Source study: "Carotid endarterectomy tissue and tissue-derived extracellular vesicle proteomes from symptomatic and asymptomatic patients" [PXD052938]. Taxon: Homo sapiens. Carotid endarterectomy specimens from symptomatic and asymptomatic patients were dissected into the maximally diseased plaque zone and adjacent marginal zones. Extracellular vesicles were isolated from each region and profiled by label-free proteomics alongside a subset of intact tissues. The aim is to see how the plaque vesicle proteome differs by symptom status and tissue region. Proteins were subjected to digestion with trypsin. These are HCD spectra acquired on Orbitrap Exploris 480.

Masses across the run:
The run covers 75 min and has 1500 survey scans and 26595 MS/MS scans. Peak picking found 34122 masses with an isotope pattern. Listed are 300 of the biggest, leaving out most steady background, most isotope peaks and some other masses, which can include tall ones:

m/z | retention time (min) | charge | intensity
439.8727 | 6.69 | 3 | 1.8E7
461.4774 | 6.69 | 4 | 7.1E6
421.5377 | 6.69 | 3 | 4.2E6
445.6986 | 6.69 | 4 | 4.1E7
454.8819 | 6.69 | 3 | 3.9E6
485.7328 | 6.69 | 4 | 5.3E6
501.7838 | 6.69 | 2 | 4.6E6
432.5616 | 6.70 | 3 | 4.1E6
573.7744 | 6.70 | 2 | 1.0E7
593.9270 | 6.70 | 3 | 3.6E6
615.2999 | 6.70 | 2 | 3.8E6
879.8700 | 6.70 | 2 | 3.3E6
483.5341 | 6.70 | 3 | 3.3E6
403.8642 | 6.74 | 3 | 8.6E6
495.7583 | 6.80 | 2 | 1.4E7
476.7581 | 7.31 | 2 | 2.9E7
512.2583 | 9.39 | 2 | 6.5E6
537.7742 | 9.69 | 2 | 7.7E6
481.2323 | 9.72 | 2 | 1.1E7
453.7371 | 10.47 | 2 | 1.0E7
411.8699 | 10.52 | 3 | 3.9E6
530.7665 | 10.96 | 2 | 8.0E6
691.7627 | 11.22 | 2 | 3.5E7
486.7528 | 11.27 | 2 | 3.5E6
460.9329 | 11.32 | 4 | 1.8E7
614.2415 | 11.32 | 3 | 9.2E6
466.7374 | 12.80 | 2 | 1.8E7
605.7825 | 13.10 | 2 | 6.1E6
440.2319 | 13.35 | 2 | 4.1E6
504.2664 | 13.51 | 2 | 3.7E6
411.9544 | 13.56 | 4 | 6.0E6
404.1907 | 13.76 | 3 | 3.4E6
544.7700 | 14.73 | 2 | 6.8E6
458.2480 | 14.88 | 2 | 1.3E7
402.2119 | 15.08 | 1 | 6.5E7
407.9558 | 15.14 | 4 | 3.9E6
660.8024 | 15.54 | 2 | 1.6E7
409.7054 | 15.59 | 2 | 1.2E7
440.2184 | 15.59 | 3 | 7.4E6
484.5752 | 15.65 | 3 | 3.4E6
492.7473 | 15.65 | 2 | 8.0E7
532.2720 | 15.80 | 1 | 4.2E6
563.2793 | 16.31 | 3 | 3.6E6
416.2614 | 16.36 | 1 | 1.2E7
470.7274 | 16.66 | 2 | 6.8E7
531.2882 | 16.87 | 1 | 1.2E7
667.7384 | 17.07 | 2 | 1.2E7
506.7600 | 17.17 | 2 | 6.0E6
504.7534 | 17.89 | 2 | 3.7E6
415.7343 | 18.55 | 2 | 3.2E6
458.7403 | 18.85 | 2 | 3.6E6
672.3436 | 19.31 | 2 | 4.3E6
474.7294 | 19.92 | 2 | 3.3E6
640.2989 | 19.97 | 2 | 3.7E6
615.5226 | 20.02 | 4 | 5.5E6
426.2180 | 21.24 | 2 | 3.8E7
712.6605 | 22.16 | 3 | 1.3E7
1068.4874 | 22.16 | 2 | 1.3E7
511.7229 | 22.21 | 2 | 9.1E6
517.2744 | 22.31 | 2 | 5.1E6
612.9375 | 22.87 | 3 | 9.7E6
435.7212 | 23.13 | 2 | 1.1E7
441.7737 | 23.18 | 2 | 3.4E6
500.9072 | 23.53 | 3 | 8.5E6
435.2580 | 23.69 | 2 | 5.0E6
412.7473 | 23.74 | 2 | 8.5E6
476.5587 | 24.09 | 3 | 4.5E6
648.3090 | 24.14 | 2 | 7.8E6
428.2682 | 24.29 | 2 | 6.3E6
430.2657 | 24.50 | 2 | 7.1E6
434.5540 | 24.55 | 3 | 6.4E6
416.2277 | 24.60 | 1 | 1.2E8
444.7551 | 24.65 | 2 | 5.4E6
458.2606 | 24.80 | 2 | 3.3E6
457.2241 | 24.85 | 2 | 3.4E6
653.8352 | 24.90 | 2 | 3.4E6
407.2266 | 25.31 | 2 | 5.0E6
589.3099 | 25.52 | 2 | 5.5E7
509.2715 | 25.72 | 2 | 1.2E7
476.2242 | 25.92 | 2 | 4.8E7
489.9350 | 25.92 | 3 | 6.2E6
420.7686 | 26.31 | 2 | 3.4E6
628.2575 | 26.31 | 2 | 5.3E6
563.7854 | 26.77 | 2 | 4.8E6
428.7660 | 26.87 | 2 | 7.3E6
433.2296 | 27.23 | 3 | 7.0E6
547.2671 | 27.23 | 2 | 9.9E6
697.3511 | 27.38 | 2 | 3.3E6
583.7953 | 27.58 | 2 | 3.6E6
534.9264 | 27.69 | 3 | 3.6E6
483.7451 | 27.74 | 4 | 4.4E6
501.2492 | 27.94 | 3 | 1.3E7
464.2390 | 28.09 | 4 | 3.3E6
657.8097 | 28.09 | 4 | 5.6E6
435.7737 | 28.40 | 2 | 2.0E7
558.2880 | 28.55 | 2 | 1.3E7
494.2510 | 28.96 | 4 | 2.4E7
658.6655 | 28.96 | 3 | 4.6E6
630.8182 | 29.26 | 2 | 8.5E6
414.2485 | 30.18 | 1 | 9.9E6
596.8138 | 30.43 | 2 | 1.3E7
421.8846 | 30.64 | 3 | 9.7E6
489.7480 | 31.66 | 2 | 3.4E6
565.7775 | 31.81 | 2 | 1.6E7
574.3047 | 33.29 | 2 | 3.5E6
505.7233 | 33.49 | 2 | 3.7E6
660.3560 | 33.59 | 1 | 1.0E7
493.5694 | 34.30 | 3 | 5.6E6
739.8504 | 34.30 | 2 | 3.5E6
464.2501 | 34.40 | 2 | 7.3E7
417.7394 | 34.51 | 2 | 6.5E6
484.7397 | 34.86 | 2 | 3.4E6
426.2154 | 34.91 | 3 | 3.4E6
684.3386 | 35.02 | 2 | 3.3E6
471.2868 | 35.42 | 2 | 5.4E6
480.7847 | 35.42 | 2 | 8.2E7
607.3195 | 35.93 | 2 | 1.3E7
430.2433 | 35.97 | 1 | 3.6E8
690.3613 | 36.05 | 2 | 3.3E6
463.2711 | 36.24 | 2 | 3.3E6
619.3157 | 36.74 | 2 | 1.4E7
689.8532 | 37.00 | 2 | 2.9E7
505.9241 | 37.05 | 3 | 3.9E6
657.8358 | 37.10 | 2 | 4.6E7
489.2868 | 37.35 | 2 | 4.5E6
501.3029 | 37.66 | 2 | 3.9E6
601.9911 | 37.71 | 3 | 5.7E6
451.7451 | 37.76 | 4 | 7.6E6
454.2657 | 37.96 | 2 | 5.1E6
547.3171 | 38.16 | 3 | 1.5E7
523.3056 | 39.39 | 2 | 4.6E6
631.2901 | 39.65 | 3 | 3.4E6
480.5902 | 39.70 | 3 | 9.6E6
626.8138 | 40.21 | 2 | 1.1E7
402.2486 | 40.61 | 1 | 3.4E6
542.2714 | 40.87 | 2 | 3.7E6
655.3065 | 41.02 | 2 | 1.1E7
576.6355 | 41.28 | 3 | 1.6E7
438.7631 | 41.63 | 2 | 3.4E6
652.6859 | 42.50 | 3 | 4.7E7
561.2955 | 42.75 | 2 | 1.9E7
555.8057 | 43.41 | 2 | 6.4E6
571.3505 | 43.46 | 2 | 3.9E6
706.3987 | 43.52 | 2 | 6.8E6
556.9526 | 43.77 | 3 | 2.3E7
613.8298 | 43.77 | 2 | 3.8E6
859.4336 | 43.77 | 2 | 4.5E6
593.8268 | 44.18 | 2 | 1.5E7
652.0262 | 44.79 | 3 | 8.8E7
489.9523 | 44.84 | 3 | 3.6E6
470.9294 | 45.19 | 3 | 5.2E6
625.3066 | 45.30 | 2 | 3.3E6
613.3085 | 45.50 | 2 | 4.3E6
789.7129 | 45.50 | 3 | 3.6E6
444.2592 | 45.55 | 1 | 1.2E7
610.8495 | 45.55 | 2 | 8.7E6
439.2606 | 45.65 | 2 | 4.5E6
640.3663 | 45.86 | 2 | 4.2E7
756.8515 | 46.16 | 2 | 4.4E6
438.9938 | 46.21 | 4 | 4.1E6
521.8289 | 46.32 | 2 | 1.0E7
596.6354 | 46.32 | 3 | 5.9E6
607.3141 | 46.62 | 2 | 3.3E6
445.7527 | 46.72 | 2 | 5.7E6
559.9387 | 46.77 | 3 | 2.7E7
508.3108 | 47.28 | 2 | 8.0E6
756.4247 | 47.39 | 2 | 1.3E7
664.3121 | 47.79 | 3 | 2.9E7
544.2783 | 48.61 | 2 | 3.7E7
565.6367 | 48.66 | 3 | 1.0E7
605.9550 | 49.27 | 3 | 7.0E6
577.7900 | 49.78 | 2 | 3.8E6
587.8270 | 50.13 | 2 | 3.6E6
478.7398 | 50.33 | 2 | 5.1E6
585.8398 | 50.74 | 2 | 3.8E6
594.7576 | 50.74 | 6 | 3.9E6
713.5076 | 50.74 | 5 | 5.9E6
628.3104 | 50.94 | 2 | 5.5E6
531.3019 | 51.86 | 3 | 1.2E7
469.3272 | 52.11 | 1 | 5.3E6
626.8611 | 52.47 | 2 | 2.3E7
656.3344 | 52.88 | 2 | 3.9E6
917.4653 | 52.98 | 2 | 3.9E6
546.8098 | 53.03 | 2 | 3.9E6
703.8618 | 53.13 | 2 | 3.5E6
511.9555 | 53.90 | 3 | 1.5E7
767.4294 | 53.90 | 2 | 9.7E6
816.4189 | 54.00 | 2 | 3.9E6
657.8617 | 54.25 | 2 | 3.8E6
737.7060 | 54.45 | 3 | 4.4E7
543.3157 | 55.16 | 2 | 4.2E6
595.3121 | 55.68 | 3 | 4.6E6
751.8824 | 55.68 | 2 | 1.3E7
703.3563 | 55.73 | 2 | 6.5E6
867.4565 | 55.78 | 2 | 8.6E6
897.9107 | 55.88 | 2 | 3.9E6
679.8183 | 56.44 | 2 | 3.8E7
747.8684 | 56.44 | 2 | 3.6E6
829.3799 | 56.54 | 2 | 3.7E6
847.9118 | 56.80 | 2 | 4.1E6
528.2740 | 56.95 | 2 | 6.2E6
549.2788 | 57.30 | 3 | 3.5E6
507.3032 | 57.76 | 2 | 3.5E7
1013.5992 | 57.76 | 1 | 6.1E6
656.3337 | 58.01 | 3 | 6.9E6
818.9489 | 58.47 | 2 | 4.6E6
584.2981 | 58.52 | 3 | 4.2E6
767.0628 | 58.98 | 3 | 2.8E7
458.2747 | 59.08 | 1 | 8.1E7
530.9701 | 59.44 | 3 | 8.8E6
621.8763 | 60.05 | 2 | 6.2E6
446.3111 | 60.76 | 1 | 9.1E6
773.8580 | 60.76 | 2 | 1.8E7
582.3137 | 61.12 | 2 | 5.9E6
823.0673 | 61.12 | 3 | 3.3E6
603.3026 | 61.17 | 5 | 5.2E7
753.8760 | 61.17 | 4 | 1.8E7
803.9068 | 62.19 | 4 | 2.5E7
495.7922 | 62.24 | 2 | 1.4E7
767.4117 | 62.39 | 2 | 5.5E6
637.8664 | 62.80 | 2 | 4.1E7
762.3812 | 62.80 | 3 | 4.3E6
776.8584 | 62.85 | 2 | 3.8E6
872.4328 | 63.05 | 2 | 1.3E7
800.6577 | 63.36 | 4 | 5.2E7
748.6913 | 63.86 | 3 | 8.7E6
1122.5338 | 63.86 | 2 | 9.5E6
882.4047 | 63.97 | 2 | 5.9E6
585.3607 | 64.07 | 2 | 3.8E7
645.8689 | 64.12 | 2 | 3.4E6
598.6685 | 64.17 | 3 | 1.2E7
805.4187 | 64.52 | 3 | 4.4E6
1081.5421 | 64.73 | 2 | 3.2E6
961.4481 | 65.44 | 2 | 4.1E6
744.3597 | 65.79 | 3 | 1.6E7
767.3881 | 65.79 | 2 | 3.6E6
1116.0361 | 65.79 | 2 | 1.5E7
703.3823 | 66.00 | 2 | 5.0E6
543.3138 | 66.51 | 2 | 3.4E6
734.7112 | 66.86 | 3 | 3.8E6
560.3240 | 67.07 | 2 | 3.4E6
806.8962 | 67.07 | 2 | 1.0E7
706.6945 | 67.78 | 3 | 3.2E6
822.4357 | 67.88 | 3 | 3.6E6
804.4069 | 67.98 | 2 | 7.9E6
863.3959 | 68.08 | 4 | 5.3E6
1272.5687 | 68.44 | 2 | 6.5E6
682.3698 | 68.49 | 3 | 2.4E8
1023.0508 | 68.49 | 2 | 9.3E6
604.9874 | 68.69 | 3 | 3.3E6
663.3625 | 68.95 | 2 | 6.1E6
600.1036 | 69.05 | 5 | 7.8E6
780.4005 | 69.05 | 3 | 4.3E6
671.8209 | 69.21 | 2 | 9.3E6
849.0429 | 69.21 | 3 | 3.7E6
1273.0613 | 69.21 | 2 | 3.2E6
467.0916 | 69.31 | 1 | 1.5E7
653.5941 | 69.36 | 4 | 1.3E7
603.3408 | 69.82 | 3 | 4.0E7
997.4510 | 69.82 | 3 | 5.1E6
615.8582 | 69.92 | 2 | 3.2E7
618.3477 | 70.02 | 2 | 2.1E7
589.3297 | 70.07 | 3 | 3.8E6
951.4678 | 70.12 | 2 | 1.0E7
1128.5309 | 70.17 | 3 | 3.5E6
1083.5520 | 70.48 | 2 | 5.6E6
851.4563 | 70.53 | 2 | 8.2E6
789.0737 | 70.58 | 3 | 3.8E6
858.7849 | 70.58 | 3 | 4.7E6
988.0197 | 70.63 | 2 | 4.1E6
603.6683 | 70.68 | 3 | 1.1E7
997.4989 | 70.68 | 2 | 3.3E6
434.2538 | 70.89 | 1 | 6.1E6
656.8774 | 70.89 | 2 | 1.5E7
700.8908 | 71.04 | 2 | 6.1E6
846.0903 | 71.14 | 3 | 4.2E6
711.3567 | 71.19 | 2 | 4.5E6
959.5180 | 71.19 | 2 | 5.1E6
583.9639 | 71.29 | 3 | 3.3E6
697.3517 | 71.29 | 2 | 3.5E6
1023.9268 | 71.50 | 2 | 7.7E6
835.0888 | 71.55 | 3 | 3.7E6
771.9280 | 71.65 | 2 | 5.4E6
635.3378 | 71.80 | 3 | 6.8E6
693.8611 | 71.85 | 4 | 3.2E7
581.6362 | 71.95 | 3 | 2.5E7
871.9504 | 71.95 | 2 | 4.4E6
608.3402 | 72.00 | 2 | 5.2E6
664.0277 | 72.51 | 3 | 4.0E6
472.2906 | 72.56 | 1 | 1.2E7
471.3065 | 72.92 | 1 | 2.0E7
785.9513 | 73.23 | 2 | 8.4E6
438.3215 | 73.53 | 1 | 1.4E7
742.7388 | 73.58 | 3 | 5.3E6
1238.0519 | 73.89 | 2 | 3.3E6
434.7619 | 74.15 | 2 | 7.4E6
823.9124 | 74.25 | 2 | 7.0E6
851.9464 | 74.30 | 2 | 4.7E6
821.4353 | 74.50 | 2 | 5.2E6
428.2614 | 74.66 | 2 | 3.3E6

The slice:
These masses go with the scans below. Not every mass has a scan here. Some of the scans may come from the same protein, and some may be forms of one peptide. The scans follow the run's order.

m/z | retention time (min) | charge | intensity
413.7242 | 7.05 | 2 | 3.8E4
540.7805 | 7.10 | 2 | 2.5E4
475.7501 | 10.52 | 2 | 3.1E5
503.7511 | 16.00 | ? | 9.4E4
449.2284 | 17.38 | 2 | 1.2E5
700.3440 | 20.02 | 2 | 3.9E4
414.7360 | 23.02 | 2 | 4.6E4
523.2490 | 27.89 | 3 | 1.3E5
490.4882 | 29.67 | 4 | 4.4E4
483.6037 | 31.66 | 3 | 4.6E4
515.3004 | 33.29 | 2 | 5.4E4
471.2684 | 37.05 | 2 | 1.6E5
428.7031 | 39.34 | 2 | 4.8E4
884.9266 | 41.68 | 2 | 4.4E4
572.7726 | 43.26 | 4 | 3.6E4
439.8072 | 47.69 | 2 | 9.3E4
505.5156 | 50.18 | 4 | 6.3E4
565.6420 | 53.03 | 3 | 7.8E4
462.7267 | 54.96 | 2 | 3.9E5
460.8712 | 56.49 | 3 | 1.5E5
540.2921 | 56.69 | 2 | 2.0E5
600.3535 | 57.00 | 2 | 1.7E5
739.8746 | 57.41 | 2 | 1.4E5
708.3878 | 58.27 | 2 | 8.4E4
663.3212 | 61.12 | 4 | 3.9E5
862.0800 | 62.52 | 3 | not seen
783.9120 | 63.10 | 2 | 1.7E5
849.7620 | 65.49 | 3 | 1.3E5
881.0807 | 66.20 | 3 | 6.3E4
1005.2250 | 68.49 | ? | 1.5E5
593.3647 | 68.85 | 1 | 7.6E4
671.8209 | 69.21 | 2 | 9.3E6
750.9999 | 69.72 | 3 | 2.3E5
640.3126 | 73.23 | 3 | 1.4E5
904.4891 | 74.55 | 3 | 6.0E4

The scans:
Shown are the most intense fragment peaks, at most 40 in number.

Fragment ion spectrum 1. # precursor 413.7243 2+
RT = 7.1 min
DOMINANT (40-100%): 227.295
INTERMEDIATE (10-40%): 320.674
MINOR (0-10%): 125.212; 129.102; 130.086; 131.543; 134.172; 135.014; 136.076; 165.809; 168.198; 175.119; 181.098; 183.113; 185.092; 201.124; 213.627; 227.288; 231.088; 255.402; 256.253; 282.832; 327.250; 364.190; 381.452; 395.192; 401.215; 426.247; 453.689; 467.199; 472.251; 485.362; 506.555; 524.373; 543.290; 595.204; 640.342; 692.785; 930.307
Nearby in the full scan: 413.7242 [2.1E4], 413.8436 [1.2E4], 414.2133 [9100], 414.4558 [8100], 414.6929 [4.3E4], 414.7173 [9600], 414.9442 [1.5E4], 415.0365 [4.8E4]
Best match: VSPAAPER
Conf.: 0.99
Not ruled out: none close
From: Cell surface glycoprotein MUC18 (MCAM, P43121)
Labelled peaks:
y6(2+): 320.67
y6: 640.34
y5: 543.29
y1: 175.12
y4: 472.25
y7(2+): 364.19
y3: 401.22

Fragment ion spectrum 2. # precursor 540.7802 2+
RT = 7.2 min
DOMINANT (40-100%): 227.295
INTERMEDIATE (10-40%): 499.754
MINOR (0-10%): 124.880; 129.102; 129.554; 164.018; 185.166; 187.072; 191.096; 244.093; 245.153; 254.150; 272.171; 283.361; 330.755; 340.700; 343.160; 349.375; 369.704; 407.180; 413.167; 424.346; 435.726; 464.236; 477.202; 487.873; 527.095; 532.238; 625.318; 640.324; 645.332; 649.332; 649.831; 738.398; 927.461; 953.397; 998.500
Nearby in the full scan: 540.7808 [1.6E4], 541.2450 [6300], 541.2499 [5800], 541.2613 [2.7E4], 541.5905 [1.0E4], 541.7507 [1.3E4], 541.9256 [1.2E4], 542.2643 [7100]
Best match: DGAVLAGNHAR
Conf.: 0.90
Not ruled out: none close
From: Hemicentin-1 (HMCN1, Q96RW7)
Labelled peaks:
y7: 738.40
b3: 244.09
y6: 625.32
y7(2+): 369.70
b4: 343.16

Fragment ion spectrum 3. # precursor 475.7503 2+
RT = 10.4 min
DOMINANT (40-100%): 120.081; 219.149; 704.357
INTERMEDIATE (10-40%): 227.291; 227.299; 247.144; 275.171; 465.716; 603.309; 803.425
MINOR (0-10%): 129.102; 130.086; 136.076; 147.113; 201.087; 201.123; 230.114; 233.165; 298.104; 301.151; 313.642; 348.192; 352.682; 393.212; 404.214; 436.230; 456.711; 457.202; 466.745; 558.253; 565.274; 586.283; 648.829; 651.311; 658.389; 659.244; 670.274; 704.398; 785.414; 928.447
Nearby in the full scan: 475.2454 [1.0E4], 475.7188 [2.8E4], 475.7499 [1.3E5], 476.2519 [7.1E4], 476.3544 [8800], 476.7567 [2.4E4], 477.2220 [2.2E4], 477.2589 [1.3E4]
Best match: FVTQAEGAK
Conf.: 0.99
Not ruled out: none close
From: Apolipoprotein B-100 (APOB, P04114)
Labelled peaks:
y7: 704.36
a2: 219.15
F immonium: 120.08
b2: 247.14
y8: 803.43
y3: 275.17
y6: 603.31
parent-18(2+): 466.75
int. TQ: 230.11
y4: 404.21
y1-18: 129.10
y1: 147.11
y2-17: 201.12
y1-17: 130.09
y6-17: 586.28
y8-18(2+): 393.21
y7(2+): 352.68
y8-18: 785.41
int. TQA: 301.15
b3: 348.19
int. AE: 201.09

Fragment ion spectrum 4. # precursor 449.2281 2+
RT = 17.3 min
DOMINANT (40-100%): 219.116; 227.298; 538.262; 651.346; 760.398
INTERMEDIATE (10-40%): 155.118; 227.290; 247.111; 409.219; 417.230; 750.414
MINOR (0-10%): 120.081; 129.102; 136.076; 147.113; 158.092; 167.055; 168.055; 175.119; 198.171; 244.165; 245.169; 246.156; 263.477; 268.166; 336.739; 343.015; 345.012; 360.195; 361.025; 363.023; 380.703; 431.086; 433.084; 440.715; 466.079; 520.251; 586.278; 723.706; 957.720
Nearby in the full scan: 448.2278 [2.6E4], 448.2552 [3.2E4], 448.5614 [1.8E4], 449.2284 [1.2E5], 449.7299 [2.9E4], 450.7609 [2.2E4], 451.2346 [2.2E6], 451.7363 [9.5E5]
Best match: M[Oxidation]VIEYAR
Conf.: 0.99
Not ruled out: none close
From: Beta-hexosaminidase subunit beta (HEXB, P07686)
Labelled peaks:
y5: 651.35
a2: 219.12
y4: 538.26
parent-64(2+): 417.23
b2: 247.11
y3: 409.22
y6: 750.41
y1: 175.12
b3: 360.20
y2: 246.16
Y immonium: 136.08
y4-18: 520.25
parent-17(2+): 440.72
y1-17: 158.09

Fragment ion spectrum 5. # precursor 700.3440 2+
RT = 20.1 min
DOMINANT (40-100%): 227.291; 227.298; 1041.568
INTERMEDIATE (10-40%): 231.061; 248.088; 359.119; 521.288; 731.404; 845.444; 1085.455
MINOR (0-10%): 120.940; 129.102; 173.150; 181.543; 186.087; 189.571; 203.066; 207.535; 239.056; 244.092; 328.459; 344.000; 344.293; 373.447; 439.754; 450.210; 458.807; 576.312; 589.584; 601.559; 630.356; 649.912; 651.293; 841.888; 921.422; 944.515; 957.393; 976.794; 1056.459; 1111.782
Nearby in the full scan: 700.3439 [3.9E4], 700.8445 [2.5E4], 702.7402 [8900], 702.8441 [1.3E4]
Best match: DDQPVNTAQGNLK
Conf.: 0.99
Not ruled out: none close
From: Hemicentin-1 (HMCN1, Q96RW7)
Labelled peaks:
y10: 1041.57
y8: 845.44
b2: 231.06
y10(2+): 521.29
y7: 731.40
b3: 359.12
y6: 630.36
y1-18: 129.10
a2: 203.07
y11-18(2+): 576.31
y9: 944.52

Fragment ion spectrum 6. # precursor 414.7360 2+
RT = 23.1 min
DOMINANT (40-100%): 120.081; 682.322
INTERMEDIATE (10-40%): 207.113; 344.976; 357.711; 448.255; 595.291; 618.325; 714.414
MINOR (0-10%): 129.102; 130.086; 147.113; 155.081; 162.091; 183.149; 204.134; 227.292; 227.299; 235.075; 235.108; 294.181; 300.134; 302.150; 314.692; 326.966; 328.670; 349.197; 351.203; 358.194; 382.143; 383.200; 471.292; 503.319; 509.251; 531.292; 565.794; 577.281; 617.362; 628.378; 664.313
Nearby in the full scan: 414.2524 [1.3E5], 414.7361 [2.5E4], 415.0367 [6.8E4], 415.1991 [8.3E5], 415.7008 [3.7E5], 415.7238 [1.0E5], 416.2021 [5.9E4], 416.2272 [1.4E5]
Best match: LPM[Oxidation]PNLK
Conf.: 0.90
Not ruled out: none close
From: Methanethiol oxidase (SELENBP1, Q13228)
Labelled peaks:
y5: 618.33
y6(2+): 358.19
y1-18: 129.10
y1: 147.11
y1-17: 130.09
a2: 183.15
y4: 471.29
Likely interfering peptide: FSM[Oxidation]PGFK (2+, m/z 415.20): b2 235.11, y2 294.18, y3 351.20, b3 382.14, y4 448.26, y5 595.29, y6 682.32

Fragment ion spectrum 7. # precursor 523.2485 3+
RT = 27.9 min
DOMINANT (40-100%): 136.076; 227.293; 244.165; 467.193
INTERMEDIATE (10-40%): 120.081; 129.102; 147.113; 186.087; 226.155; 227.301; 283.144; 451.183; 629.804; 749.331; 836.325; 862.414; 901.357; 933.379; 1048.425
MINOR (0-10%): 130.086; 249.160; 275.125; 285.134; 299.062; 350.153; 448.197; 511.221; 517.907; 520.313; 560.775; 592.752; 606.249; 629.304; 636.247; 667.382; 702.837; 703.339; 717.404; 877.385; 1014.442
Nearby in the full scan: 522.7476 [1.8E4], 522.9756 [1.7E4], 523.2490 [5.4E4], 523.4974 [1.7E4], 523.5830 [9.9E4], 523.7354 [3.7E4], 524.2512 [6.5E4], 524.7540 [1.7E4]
Best match: YFHHNSDFYIPK
Conf.: 0.99
Not ruled out: none close
From: Low affinity immunoglobulin gamma Fc region receptor III-A (FCGR3A, P08637)
Labelled peaks:
Y immonium: 136.08
y2: 244.17
F immonium: 120.08
a2: 283.14
y1-18: 129.10
b7(2+): 451.18
b8: 1048.43
y1: 147.11
b7: 901.36
y2-18: 226.16
y11(2+) 13C: 703.34
b9(2+): 606.25
y4: 520.31
y1-17: 130.09
int. FH: 285.13
b3: 448.20
y5: 667.38
y11(2+): 702.84
b5(2+): 350.15
y10(2+): 629.30
int. HH: 275.13
y9(2+): 560.78

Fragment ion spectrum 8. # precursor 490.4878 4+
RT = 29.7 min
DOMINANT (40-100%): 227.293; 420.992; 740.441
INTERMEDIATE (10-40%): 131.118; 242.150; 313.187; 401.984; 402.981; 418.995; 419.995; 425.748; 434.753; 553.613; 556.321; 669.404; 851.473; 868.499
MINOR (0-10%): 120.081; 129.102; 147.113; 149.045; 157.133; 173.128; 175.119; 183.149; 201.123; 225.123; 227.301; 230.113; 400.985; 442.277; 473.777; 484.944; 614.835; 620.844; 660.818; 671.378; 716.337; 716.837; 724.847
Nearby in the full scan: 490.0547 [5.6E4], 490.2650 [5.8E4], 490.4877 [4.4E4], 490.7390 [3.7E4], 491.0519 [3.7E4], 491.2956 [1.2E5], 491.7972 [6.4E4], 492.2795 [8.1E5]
Best match: DGQPLQEDEAHHIISGGR
Conf.: 0.60
Not ruled out: none close
From: Hemicentin-1 (HMCN1, Q96RW7), if the peptide is right
Labelled peaks:
y15(3+): 553.61
y12(2+): 660.82
y1: 175.12
y13-17(2+) 13C: 716.84
y13(2+): 724.85
y13-17(2+): 716.34
Likely interfering peptide: IQALNGPLR (2+, m/z 491.30): b2 242.15, b3 313.19, y4 442.28, y5 556.32, y6 669.40, y7 740.44, y8 868.50

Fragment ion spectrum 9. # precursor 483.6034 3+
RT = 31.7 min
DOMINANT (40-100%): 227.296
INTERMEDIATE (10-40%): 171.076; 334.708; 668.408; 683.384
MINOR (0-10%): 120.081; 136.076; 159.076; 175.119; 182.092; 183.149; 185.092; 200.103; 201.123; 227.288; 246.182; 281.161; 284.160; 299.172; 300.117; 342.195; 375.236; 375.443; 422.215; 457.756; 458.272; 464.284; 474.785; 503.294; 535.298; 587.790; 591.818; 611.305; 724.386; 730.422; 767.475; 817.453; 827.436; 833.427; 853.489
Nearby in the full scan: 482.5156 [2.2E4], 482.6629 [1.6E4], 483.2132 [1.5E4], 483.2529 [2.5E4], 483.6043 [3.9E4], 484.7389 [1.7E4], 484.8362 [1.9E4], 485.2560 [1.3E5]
Best match: NHAVLPSGGLQISR
Conf.: 0.90
Not ruled out: none close
From: Hemicentin-1 (HMCN1, Q96RW7)
Labelled peaks:
b5: 535.30
y4: 503.29
b4: 422.22
y8: 817.45
y1: 175.12
y7: 730.42
y3: 375.24
b9: 833.43
y9(2+): 457.76

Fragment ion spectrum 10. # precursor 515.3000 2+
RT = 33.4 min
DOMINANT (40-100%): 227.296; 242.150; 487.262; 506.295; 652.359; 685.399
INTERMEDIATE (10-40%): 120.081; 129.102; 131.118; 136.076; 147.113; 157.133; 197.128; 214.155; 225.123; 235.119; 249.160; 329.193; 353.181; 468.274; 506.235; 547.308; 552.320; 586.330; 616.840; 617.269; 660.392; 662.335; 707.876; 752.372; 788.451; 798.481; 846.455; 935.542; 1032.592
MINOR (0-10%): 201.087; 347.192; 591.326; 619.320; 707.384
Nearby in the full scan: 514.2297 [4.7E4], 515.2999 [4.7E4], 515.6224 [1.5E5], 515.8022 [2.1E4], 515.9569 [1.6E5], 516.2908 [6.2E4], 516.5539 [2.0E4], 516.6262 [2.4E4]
Best match: QLQISIAEK
Conf.: 0.99
Not ruled out: none close
From: Hemicentin-1 (HMCN1, Q96RW7)
Labelled peaks:
b2: 242.15
parent-18(2+): 506.30
b2-17: 225.12
y5: 547.31
b3-17: 353.18
y1: 147.11
a2: 214.16
y6: 660.39
b5-18: 552.32
y1-18: 129.10
y7: 788.45
y3: 347.19
Likely interfering peptide: LQAEAPHIVVGTPGR (3+, m/z 515.62): y3 329.19, y5 487.26, y6 586.33, y7 685.40, y8 798.48, y9 935.54, y10 1032.59

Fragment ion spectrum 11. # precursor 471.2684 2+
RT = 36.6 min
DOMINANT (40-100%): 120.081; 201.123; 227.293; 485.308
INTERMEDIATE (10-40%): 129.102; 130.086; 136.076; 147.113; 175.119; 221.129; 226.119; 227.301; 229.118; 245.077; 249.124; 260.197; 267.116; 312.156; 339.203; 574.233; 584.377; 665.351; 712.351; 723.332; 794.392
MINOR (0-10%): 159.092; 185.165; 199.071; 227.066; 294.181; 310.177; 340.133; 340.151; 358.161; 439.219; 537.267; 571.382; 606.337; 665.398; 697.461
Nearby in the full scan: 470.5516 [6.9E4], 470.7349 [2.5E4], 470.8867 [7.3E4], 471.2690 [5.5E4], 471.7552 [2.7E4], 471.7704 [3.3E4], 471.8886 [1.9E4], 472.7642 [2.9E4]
Best match: EDIVPQLK
Conf.: 0.99
Not ruled out: none close
From: Myoferlin (MYOF, Q9NZM1)
Labelled peaks:
y4: 485.31
y5: 584.38
y1: 147.11
b2: 245.08
y2: 260.20
y1-18: 129.10
int. PQL: 339.20
y1-17: 130.09
y6: 697.46
b3-18: 340.15
b4-18: 439.22
b2-18: 227.07
b3: 358.16

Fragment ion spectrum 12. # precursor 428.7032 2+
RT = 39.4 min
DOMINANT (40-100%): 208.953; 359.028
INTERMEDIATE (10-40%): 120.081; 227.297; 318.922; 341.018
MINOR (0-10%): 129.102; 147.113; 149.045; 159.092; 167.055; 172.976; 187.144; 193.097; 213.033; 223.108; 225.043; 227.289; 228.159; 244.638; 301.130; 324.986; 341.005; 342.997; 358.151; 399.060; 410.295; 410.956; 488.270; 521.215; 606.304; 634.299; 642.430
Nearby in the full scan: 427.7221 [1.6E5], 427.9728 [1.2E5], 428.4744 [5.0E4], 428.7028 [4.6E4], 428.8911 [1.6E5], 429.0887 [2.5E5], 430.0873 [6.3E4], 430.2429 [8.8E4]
Best match: YHGYIFG
Conf.: 0.55
Not ruled out: none close
From: Beta-hexosaminidase subunit beta (HEXB, P07686), if the peptide is right
Labelled peaks:
F immonium: 120.08
b5: 634.30
b4: 521.22
a5: 606.30
y2: 223.11
b2: 301.13
b3: 358.15

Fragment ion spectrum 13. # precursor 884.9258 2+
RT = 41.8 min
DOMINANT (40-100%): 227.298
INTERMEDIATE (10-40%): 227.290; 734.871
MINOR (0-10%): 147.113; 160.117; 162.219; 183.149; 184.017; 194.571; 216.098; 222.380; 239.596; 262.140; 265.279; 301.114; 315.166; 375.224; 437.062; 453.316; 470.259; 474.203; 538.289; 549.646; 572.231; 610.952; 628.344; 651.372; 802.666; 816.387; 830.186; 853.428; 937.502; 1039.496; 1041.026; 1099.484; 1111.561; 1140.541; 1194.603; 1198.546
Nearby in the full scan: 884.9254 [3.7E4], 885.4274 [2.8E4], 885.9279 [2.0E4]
Best match: DGQPIM[Oxidation]SSSQALYIDK
Conf.: 0.99
Not ruled out: none close
From: Hemicentin-1 (HMCN1, Q96RW7)
Labelled peaks:
y13(2+): 734.87
y4: 538.29
y10: 1111.56
y5: 651.37
y11-64: 1194.60
y1: 147.11
y3: 375.22
y2: 262.14
b3: 301.11
y8: 937.50

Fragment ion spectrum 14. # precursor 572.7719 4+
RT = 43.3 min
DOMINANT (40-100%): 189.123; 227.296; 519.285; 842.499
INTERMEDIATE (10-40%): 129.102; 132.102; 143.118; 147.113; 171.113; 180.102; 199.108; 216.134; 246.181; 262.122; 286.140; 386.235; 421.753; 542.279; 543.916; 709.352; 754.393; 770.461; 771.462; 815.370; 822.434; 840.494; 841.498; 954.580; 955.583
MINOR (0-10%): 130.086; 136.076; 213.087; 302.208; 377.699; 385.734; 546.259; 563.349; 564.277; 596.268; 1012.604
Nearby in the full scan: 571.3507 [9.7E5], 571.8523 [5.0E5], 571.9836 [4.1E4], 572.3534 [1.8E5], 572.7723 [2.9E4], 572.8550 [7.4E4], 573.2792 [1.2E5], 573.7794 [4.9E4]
Best match: IM[Oxidation]GLDLPDGGHLTHGYM[Oxidation]SDVK
Conf.: 0.90
Not ruled out: none close
From: Serine hydroxymethyltransferase, mitochondrial (SHMT2, P34897)
Labelled peaks:
y1: 147.11
y1-18: 129.10
y15(3+): 543.92
y2: 246.18
Y immonium: 136.08
b5: 546.26
y1-17: 130.09

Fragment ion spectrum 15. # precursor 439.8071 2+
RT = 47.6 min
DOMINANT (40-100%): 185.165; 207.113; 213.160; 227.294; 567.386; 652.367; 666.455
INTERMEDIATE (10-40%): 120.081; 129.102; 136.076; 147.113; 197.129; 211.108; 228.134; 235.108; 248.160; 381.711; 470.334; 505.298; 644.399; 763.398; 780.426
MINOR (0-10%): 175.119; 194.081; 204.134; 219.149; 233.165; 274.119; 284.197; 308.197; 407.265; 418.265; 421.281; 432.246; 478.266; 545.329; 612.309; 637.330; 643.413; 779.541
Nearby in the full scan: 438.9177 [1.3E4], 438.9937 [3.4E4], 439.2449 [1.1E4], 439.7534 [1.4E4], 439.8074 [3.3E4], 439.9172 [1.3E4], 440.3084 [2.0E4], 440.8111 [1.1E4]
Best match: VLVPPIIK
Conf.: 0.99
Not ruled out: none close
From: Hemicentin-1 (HMCN1, Q96RW7)
Labelled peaks:
y5: 567.39
a2: 185.17
b2: 213.16
y6: 666.46
y1: 147.11
y4: 470.33
y1-18: 129.10
int. PPII: 421.28
int. PPI: 308.20
y5(2+): 284.20
y7: 779.54
int. LVPP: 407.27

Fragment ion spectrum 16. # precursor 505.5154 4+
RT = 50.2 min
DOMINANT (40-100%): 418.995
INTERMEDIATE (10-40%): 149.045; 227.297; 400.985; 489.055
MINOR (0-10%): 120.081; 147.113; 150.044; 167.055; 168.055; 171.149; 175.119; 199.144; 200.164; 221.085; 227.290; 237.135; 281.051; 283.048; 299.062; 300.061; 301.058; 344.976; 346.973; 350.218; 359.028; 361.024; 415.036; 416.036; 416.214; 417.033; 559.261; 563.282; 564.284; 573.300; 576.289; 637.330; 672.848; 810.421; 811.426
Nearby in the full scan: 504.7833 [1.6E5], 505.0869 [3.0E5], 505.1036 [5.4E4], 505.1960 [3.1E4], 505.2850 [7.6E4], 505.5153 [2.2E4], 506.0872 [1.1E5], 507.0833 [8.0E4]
Best match: VHLLSTDHLEQAVNTWR
Conf.: 0.90
Not ruled out: none close
From: Hemicentin-1 (HMCN1, Q96RW7)
Labelled peaks:
y4: 576.29
b11(2+): 637.33
b12(2+): 672.85
b2: 237.14
b10(2+): 573.30
y4-17: 559.26
y1: 175.12
b3: 350.22

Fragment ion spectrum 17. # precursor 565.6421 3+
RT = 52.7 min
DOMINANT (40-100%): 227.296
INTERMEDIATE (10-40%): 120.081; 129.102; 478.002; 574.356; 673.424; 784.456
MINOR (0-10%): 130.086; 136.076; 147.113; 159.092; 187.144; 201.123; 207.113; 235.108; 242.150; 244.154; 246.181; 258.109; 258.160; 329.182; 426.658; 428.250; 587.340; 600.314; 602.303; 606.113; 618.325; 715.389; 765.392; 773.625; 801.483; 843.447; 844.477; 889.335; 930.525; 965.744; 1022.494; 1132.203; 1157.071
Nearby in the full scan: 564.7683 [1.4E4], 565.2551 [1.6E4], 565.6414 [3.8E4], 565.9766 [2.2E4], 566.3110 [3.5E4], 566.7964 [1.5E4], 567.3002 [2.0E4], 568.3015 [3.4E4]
Best match: KFPSGTFEQVSQLVK
Conf.: 0.99
Not ruled out: none close
From: Vitamin D-binding protein (GC, P02774)
Labelled peaks:
F immonium: 120.08
y7-17: 784.46
y1-18: 129.10
y5: 574.36
y6: 673.42
y7: 801.48
y1: 147.11
b6-18: 600.31
b9: 1022.49
b6: 618.33
b7: 765.39
y8: 930.53
b2-18: 258.16
y1-17: 130.09
int. SQL: 329.18
y2: 246.18
int. VSQL: 428.25

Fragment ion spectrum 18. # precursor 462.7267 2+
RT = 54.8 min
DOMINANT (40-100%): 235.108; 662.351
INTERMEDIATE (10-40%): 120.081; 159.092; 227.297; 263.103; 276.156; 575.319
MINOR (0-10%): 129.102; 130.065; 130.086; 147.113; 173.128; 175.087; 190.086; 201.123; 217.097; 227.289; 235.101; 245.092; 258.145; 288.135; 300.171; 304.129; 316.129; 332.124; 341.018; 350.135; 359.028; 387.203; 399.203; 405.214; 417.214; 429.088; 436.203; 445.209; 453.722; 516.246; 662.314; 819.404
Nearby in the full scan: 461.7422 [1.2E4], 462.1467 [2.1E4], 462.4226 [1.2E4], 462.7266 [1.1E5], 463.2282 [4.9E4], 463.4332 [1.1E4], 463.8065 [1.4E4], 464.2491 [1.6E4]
Best match: DFSLWEK
Conf.: 0.99
Not ruled out: none close
From: Apolipoprotein B-100 (APOB, P04114)
Labelled peaks:
a2: 235.11
y5: 662.35
F immonium: 120.08
W immonium: 159.09
b2: 263.10
y4: 575.32
y2: 276.16
y1: 147.11
int. WE: 316.13
y2-18: 258.15
b3-18: 332.12
b4-18: 445.21
int. SLW: 387.20
y1-18: 129.10
b3: 350.14
int. SLWE: 516.25
parent-18(2+): 453.72
y1-17: 130.09
int. SL: 201.12
b2-18: 245.09
y6(2+): 405.21
int. LW: 300.17
int. WE-28: 288.14
int. SL-28: 173.13

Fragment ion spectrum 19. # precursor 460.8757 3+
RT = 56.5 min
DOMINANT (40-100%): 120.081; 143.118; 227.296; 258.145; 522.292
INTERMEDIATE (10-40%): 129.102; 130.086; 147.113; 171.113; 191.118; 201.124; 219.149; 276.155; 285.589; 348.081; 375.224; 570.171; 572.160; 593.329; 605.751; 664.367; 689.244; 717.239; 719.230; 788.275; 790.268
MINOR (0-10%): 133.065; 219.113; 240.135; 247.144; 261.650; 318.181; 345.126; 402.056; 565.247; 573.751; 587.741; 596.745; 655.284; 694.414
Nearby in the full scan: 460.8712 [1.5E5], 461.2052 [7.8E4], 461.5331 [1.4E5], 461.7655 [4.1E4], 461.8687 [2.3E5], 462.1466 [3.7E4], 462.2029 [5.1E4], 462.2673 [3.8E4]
Best match: AVM[Oxidation]DDFAAFVEK and a sodium ion in place of a proton (+21.982 Da), position not fixed by the fragments
Conf.: 0.90
Not ruled out: none close
From: Albumin (ALB, P02768)
Labelled peaks:
F immonium: 120.08
a2: 143.12
y4: 522.29
y2-18: 258.15
y2: 276.16
y3: 375.22
y5: 593.33
y1: 147.11
y1-17: 130.09
b2: 171.11
int. FA-28: 191.12
y1-18: 129.10
int. FV-28: 219.15
y10(2+): 605.75
y6: 664.37
int. FA: 219.11
y10-18(2+): 596.75
int. FV: 247.14
int. AFV: 318.18
y11(2+): 655.28
y4(2+): 261.65

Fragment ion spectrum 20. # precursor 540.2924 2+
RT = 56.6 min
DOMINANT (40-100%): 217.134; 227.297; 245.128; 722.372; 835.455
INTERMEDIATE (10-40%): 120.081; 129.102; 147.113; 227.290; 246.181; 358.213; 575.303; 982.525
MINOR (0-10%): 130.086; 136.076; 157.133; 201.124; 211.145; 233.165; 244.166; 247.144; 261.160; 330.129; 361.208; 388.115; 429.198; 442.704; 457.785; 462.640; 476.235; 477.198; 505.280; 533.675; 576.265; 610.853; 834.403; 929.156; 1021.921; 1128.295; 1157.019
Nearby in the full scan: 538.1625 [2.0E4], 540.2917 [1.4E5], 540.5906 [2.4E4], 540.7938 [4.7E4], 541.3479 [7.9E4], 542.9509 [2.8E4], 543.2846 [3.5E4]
Best match: PFIFVDDVK
Conf.: 0.99
Not ruled out: none close
From: Secernin-1 (SCRN1, Q12765)
Labelled peaks:
a2: 217.13
b2: 245.13
y7: 835.46
y6: 722.37
y8: 982.53
y2: 246.18
b3: 358.21
y1: 147.11
y1-18: 129.10
y5: 575.30
F immonium: 120.08
y1-17: 130.09
int. FVDD: 477.20
int. FI: 261.16
y4: 476.24
b7: 834.40
b4: 505.28
y3: 361.21
int. VDDV: 429.20
int. FI-28: 233.17
int. FV: 247.14
int. VDD: 330.13

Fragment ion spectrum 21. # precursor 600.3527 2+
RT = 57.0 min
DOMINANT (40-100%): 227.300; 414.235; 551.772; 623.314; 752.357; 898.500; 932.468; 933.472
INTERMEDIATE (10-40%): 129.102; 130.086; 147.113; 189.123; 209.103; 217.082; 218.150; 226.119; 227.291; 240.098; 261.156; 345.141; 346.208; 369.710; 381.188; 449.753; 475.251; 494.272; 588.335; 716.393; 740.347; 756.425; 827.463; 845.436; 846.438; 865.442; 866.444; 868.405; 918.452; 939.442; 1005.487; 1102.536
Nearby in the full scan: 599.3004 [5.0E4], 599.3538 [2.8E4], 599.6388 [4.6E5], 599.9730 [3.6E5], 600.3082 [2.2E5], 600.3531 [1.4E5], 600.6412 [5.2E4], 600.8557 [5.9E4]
Best match: none found

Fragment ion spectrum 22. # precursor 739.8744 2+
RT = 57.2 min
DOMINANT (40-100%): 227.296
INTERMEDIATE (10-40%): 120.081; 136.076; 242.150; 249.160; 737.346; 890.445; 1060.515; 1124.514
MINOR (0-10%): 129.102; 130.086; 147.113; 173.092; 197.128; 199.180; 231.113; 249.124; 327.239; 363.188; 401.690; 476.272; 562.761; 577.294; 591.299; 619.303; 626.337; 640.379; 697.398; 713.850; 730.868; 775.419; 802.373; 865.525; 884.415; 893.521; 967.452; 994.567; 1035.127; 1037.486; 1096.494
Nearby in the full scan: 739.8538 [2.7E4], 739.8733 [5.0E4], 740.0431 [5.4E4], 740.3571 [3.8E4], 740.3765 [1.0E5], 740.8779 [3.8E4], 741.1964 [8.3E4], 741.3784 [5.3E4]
Best match: GALLSM[Oxidation]DALDLTDK
Conf.: 0.99
Not ruled out: none close
From: Apoptosis-associated speck-like protein containing a CARD (PYCARD, Q9ULZ3)
Labelled peaks:
y10: 1124.51
b3: 242.15
y10-64: 1060.52
y8: 890.45
y9: 1037.49
y1-18: 129.10
y3: 363.19
y5: 591.30
y11(2+): 619.30
y1: 147.11
y4: 476.27
y10(2+): 562.76
parent-18(2+): 730.87
y7: 775.42
y1-17: 130.09

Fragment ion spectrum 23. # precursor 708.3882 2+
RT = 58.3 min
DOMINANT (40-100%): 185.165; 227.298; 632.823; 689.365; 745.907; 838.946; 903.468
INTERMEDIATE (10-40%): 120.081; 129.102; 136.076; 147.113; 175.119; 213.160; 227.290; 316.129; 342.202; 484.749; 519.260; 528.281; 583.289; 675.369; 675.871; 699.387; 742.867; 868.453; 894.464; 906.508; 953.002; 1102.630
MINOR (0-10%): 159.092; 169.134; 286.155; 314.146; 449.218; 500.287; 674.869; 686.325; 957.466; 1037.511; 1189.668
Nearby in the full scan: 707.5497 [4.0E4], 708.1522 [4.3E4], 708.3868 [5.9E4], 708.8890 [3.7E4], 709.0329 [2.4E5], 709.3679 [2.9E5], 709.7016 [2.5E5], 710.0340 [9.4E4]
Best match: AAGNPVPVITWYK
Conf.: 0.90
Not ruled out: none close
From: Hemicentin-1 (HMCN1, Q96RW7)
Labelled peaks:
b8-17: 689.37
y7: 906.51
y9: 1102.63
y1-18: 129.10
parent-18(2+): 699.39
y1: 147.11
Y immonium: 136.08
W immonium: 159.09
b4: 314.15
int. VITW: 500.29

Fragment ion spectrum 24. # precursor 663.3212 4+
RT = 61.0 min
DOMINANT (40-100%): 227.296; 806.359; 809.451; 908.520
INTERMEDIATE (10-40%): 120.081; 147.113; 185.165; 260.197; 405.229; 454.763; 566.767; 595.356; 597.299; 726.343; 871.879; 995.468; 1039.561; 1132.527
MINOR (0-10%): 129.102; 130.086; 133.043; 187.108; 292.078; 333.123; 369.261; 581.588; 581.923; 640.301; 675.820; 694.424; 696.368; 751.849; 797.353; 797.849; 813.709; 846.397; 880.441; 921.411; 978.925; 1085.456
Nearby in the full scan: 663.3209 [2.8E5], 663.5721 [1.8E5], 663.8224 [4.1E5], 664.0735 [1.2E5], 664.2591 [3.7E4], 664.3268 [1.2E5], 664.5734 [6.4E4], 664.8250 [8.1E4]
Best match: LVRPEVDVMC[Carbamidomethyl]TAFHDNEETFLK
Conf.: 0.99
Not ruled out: none close
From: Albumin (ALB, P02768)
Labelled peaks:
b7: 809.45
y13(2+): 806.36
b8: 908.52
y14(2+): 871.88
y12(2+): 726.34
b5: 595.36
b7(2+): 405.23
y1: 147.11
F immonium: 120.08
y8: 995.47
y9: 1132.53
b9: 1039.56
b8(2+): 454.76
y2: 260.20
y9(2+): 566.77
a2: 185.17
b6: 694.42
y13-17(2+): 797.85
y14(3+) 13C: 581.92
y10(2+): 640.30
y11(2+): 675.82
y15(2+): 921.41
y14(3+): 581.59
C(cam) immonium: 133.04
y1-17: 130.09
y16(2+): 978.93
y21(3+): 846.40
b3: 369.26
y13-18(2+): 797.35
int. C[Carbamidomethyl]TA: 333.12
y7: 880.44
int. MC[Carbamidomethyl]: 292.08
y1-18: 129.10

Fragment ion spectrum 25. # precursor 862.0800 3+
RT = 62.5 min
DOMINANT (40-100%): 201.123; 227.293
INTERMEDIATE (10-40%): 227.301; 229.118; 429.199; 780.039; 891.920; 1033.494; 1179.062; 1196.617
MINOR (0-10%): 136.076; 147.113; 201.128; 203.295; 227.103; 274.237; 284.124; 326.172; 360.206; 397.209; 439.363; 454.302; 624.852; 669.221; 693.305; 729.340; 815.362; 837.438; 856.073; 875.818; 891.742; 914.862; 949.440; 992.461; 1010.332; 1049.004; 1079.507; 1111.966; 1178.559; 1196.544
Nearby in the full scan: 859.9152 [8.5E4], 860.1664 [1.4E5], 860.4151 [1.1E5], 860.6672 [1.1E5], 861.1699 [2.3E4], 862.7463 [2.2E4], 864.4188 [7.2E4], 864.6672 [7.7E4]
Best match: DITGTLSNPEVFNYGVETHEAYK
Conf.: 0.90
Not ruled out: none close
From: Ribosyldihydronicotinamide dehydrogenase [quinone] (NQO2, P16083)
Labelled peaks:
a2: 201.12
y15(2+): 891.92
y21(2+) 13C: 1179.06
b2: 229.12
y9: 1033.49
y18(2+): 1049.00
y17(2+): 992.46
Y immonium: 136.08
y1: 147.11
y21(2+): 1178.56
int. PEV: 326.17
parent-18(3+): 856.07
y12(2+): 729.34

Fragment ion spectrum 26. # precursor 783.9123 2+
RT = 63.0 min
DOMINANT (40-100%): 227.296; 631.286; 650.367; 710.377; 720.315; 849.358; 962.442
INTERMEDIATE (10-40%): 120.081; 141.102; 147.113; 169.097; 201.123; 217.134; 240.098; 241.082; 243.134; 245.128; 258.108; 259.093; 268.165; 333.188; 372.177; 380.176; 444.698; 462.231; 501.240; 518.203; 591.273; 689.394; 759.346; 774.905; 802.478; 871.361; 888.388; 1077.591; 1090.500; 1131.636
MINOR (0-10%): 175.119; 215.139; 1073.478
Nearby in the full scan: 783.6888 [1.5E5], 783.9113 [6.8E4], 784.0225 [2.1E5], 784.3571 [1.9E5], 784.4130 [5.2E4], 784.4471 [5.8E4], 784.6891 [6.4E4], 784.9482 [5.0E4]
Best match: FPSGTFEQVSQLVK
Conf.: 0.90
Not ruled out: none close
From: Vitamin D-binding protein (GC, P02774)
Labelled peaks:
y13(2+): 710.38
y1: 147.11
F immonium: 120.08
a2: 217.13
y9: 1077.59
b2: 245.13
parent-18(2+): 774.91
Likely interfering peptide: M[Oxidation]QQNIQELEEQLEEEESAR (3+, m/z 783.69): y1 175.12, y3 333.19, y4 462.23, b4 518.20, y5 591.27, b5 631.29, y6 720.32, b6 759.35, y7 849.36, b7 888.39, y8 962.44, y9 1090.50

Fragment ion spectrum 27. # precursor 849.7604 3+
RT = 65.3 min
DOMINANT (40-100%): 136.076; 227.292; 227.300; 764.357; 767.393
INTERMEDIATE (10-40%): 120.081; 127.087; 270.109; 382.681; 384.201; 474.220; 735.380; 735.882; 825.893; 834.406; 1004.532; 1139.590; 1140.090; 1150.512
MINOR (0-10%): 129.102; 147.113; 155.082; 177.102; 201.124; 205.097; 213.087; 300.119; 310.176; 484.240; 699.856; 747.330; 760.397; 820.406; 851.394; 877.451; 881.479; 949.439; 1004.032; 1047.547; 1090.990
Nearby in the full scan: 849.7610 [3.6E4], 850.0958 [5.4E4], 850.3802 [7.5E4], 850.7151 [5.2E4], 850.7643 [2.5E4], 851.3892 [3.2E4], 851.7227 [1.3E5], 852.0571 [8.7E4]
Best match: GPDPSSPAFRIEDANLIPPVPDDK
Conf.: 0.90
Not ruled out: none close
From: Thrombospondin-1 (THBS1, P07996)
Labelled peaks:
y7: 767.39
y21(2+) 13C: 1140.09
b3: 270.11
y4: 474.22
y21(2+): 1139.59
b16(2+): 834.41
y7(2+): 384.20
b16-17(2+): 825.89
a2: 127.09
y18(2+) 13C: 1004.53
F immonium: 120.08
b2: 155.08
int. DPS: 300.12
y1: 147.11
y18(2+): 1004.03
y1-18: 129.10
y19(2+): 1047.55

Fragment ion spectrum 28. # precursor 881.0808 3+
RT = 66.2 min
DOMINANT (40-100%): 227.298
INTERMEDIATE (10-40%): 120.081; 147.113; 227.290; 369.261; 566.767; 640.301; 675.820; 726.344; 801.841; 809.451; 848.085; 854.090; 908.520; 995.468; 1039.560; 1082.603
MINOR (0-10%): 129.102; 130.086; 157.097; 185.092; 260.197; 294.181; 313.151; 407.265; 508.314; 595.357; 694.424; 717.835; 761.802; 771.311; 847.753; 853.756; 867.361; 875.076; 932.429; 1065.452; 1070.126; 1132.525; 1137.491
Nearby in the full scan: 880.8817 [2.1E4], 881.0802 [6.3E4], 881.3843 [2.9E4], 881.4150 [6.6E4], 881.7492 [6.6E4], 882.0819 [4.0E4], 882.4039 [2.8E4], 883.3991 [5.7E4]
Relative to scan 24, the neutral mass is about 9.04 Da lighter. Recurring here: scan 24's y1, y2, y8, y9, y9(2+), y10(2+), y11(2+) and y12(2+). Moved by the same mass, divided by the ion's charge: that scan's y13(2+) to 801.84, y14(2+) to 867.36.
Best match: LVRPEVDVMC[Trioxidation]TAFHDNEETFLK
Conf.: 0.85
Not ruled out: none close
From: Albumin (ALB, P02768)
Labelled peaks:
y12(2+): 726.34
y11(2+): 675.82
b9: 1039.56
y9(2+): 566.77
b3: 369.26
y13(2+): 801.84
F immonium: 120.08
y10(2+): 640.30
y1: 147.11
b8: 908.52
b7: 809.45
y8: 995.47
b6: 694.42
y1-18: 129.10
parent-18(3+): 875.08
y2: 260.20
y14(2+): 867.36
y9: 1132.53
y3: 407.27
y1-17: 130.09
y12-17(2+): 717.84
y4: 508.31
b5: 595.36

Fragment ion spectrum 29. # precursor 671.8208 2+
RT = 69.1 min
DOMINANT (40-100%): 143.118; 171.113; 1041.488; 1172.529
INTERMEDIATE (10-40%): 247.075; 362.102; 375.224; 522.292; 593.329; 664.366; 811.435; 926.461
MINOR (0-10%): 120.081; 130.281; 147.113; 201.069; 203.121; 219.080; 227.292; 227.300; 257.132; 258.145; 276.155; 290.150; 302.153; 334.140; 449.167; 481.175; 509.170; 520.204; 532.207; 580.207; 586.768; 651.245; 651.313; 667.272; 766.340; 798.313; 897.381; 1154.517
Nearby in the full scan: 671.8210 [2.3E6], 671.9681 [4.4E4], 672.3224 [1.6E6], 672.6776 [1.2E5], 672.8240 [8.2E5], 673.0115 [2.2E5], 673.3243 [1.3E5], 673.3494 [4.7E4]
Against scan 19, the neutral mass is about 37.98 Da lighter. Shared peaks include that scan's b2, y1, y2, y3, y4, y5 and y6. Shifted by that mass, divided by the ion's charge: scan 19's y10(2+) to 586.77.
Best match: AVMDDFAAFVEK
Conf.: 0.99
Not ruled out: none close
From: Albumin (ALB, P02768)
Labelled peaks:
a2: 143.12
y10: 1172.53
y9: 1041.49
b2: 171.11
y8: 926.46
y6: 664.37
y7: 811.44
y5: 593.33
y4: 522.29
int. MDD: 362.10
y3: 375.22
int. MD: 247.08
y2: 276.16
y10(2+): 586.77
y2-18: 258.15
y1: 147.11
int. MD-28: 219.08
int. DDFA: 449.17
int. DFA: 334.14
int. FAA: 290.15
b3: 302.15
F immonium: 120.08
y10-18: 1154.52
b5: 532.21
int. MDDF: 509.17

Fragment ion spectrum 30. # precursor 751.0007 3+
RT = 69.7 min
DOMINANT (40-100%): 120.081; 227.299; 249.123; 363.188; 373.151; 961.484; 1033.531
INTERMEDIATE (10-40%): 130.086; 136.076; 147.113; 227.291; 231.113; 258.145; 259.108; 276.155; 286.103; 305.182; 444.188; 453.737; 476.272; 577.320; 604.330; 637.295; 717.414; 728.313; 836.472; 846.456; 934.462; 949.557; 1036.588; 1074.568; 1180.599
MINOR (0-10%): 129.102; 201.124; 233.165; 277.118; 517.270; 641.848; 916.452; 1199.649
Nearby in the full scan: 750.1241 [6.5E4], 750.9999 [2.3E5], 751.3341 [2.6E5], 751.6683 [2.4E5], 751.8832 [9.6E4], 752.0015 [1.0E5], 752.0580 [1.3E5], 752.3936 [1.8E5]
Best match: EFNAETFTFHADIC[Trioxidation]TLSEK
Conf.: 0.40
Not ruled out: none close
From: Albumin (ALB, P02768), if the peptide is right
Labelled peaks:
y3: 363.19
a2: 249.12
F immonium: 120.08
b3-18: 373.15
y4: 476.27
y1: 147.11
y5: 577.32
y2: 276.16
y6: 728.31
b2-18: 259.11
y2-18: 258.15
b4-18: 444.19
y1-17: 130.09
b2: 277.12
y1-18: 129.10
int. LS: 201.12

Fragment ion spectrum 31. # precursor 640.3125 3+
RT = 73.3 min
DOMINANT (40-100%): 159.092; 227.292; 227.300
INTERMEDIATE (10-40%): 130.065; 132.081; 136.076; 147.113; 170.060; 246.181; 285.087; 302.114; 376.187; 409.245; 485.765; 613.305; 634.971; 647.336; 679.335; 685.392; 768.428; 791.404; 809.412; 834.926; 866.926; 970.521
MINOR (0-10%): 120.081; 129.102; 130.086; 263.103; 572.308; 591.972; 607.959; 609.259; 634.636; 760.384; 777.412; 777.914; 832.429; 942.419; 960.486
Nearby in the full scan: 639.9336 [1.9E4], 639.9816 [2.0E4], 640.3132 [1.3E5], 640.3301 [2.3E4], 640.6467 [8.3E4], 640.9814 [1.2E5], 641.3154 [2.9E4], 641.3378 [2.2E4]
Best match: WDFIHM[Oxidation]IQM[Oxidation]LYYVK
Conf.: 0.99
Not ruled out: none close
From: Histamine N-methyltransferase (HNMT, P50135)
Labelled peaks:
W immonium: 159.09
y1: 147.11
y13(2+): 866.93
y13-64(2+): 834.93
int. DFI: 376.19
Y immonium: 136.08
y10(2+): 679.34
b2: 302.11
y12(2+): 809.41
y2: 246.18
y3: 409.25
y10-64(2+): 647.34
y5: 685.39
y6-64: 768.43
y6: 832.43
b9-17(2+): 609.26
F immonium: 120.08
y4: 572.31
y1-17: 130.09
y12-64(2+) 13C: 777.91
y1-18: 129.10
y12-64(2+): 777.41
parent-17(3+): 634.64
y7: 960.49

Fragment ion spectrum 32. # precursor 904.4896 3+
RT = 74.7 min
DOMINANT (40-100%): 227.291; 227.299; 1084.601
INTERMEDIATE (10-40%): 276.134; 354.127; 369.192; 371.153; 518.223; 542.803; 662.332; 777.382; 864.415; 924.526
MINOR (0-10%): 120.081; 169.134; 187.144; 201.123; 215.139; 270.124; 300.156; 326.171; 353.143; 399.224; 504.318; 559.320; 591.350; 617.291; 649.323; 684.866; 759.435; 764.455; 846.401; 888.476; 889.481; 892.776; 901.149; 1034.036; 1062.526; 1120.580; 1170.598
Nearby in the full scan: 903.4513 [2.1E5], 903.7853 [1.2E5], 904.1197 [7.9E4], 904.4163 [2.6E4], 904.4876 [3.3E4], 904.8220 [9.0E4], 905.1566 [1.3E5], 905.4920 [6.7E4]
Best match: SM[Oxidation]SLTLQSPPIITLEPVETVINAGGK
Conf.: 0.90
Not ruled out: none close
From: Hemicentin-1 (HMCN1, Q96RW7)
Labelled peaks:
y11: 1084.60
b5-18: 518.22
y11(2+): 542.80
y18(2+): 924.53
b8: 864.42
b7: 777.38
y8: 759.44
int. EPV: 326.17
b8-18: 846.40
y6: 559.32
y9 13C: 889.48
y9: 888.48
b6: 649.32

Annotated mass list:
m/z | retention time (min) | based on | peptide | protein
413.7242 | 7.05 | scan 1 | VSPAAPER | MCAM
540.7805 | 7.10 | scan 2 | DGAVLAGNHAR | HMCN1
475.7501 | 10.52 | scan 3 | FVTQAEGAK | APOB
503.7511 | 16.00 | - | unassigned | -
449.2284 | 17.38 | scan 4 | M[Oxidation]VIEYAR | HEXB
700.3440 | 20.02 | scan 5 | DDQPVNTAQGNLK | HMCN1
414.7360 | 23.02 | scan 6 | LPM[Oxidation]PNLK | SELENBP1
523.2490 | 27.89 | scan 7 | YFHHNSDFYIPK | FCGR3A
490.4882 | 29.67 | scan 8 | DGQPLQEDEAHHIISGGR (uncertain) | HMCN1, if the peptide is right
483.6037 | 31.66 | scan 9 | NHAVLPSGGLQISR | HMCN1
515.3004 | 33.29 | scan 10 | QLQISIAEK | HMCN1
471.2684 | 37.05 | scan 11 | EDIVPQLK | MYOF
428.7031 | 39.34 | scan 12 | YHGYIFG (uncertain) | HEXB, if the peptide is right
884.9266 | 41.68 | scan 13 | DGQPIM[Oxidation]SSSQALYIDK | HMCN1
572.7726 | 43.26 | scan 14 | IM[Oxidation]GLDLPDGGHLTHGYM[Oxidation]SDVK | SHMT2
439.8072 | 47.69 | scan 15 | VLVPPIIK | HMCN1
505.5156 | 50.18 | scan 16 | VHLLSTDHLEQAVNTWR | HMCN1
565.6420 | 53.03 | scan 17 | KFPSGTFEQVSQLVK | GC
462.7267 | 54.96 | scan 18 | DFSLWEK | APOB
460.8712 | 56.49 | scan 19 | AVM[Oxidation]DDFAAFVEK with a sodium ion in place of a proton (+21.982 Da) (unlocalised) | ALB
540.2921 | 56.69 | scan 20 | PFIFVDDVK | SCRN1
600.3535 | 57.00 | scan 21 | unassigned | -
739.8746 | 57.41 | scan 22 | GALLSM[Oxidation]DALDLTDK | PYCARD
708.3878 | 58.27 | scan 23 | AAGNPVPVITWYK | HMCN1
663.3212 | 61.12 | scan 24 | LVRPEVDVMC[Carbamidomethyl]TAFHDNEETFLK | ALB
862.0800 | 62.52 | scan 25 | DITGTLSNPEVFNYGVETHEAYK | NQO2
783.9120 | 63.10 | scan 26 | FPSGTFEQVSQLVK | GC
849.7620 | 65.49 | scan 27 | GPDPSSPAFRIEDANLIPPVPDDK | THBS1
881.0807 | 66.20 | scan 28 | LVRPEVDVMC[Trioxidation]TAFHDNEETFLK | ALB
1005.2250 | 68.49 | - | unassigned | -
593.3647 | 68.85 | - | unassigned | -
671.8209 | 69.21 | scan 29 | AVMDDFAAFVEK | ALB
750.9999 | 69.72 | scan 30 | EFNAETFTFHADIC[Trioxidation]TLSEK (only a guess) | ALB, if the peptide is right
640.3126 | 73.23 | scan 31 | WDFIHM[Oxidation]IQM[Oxidation]LYYVK | HNMT
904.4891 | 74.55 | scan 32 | SM[Oxidation]SLTLQSPPIITLEPVETVINAGGK | HMCN1

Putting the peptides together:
- Scans 2, 5, 9, 10, 13, 15, 16, 23 and 32: 9 peptides of Hemicentin-1 (HMCN1, Q96RW7). These scans cover residues 221-237, 1584-1599, 1863-1875, 1944-1956, 2253-2261, 2865-2872, 3749-3759, 4034-4047 and 4431-4456 of its 5635 residues. Scan 8 may belong here too.
- Scans 3 and 18: 2 peptides of Apolipoprotein B-100 (APOB, P04114). These scans cover residues 1035-1043 and 3149-3155 of its 4563 residues.
- Scans 17 and 26: 2 peptides of Vitamin D-binding protein (GC, P02774). These scans cover residues 51-65 of its 474 residues.
- Scans 19, 24, 28 and 29: 2 peptides of Albumin (ALB, P02768). These scans cover residues 139-160 and 570-581 of its 609 residues. Scan 30 may belong here too.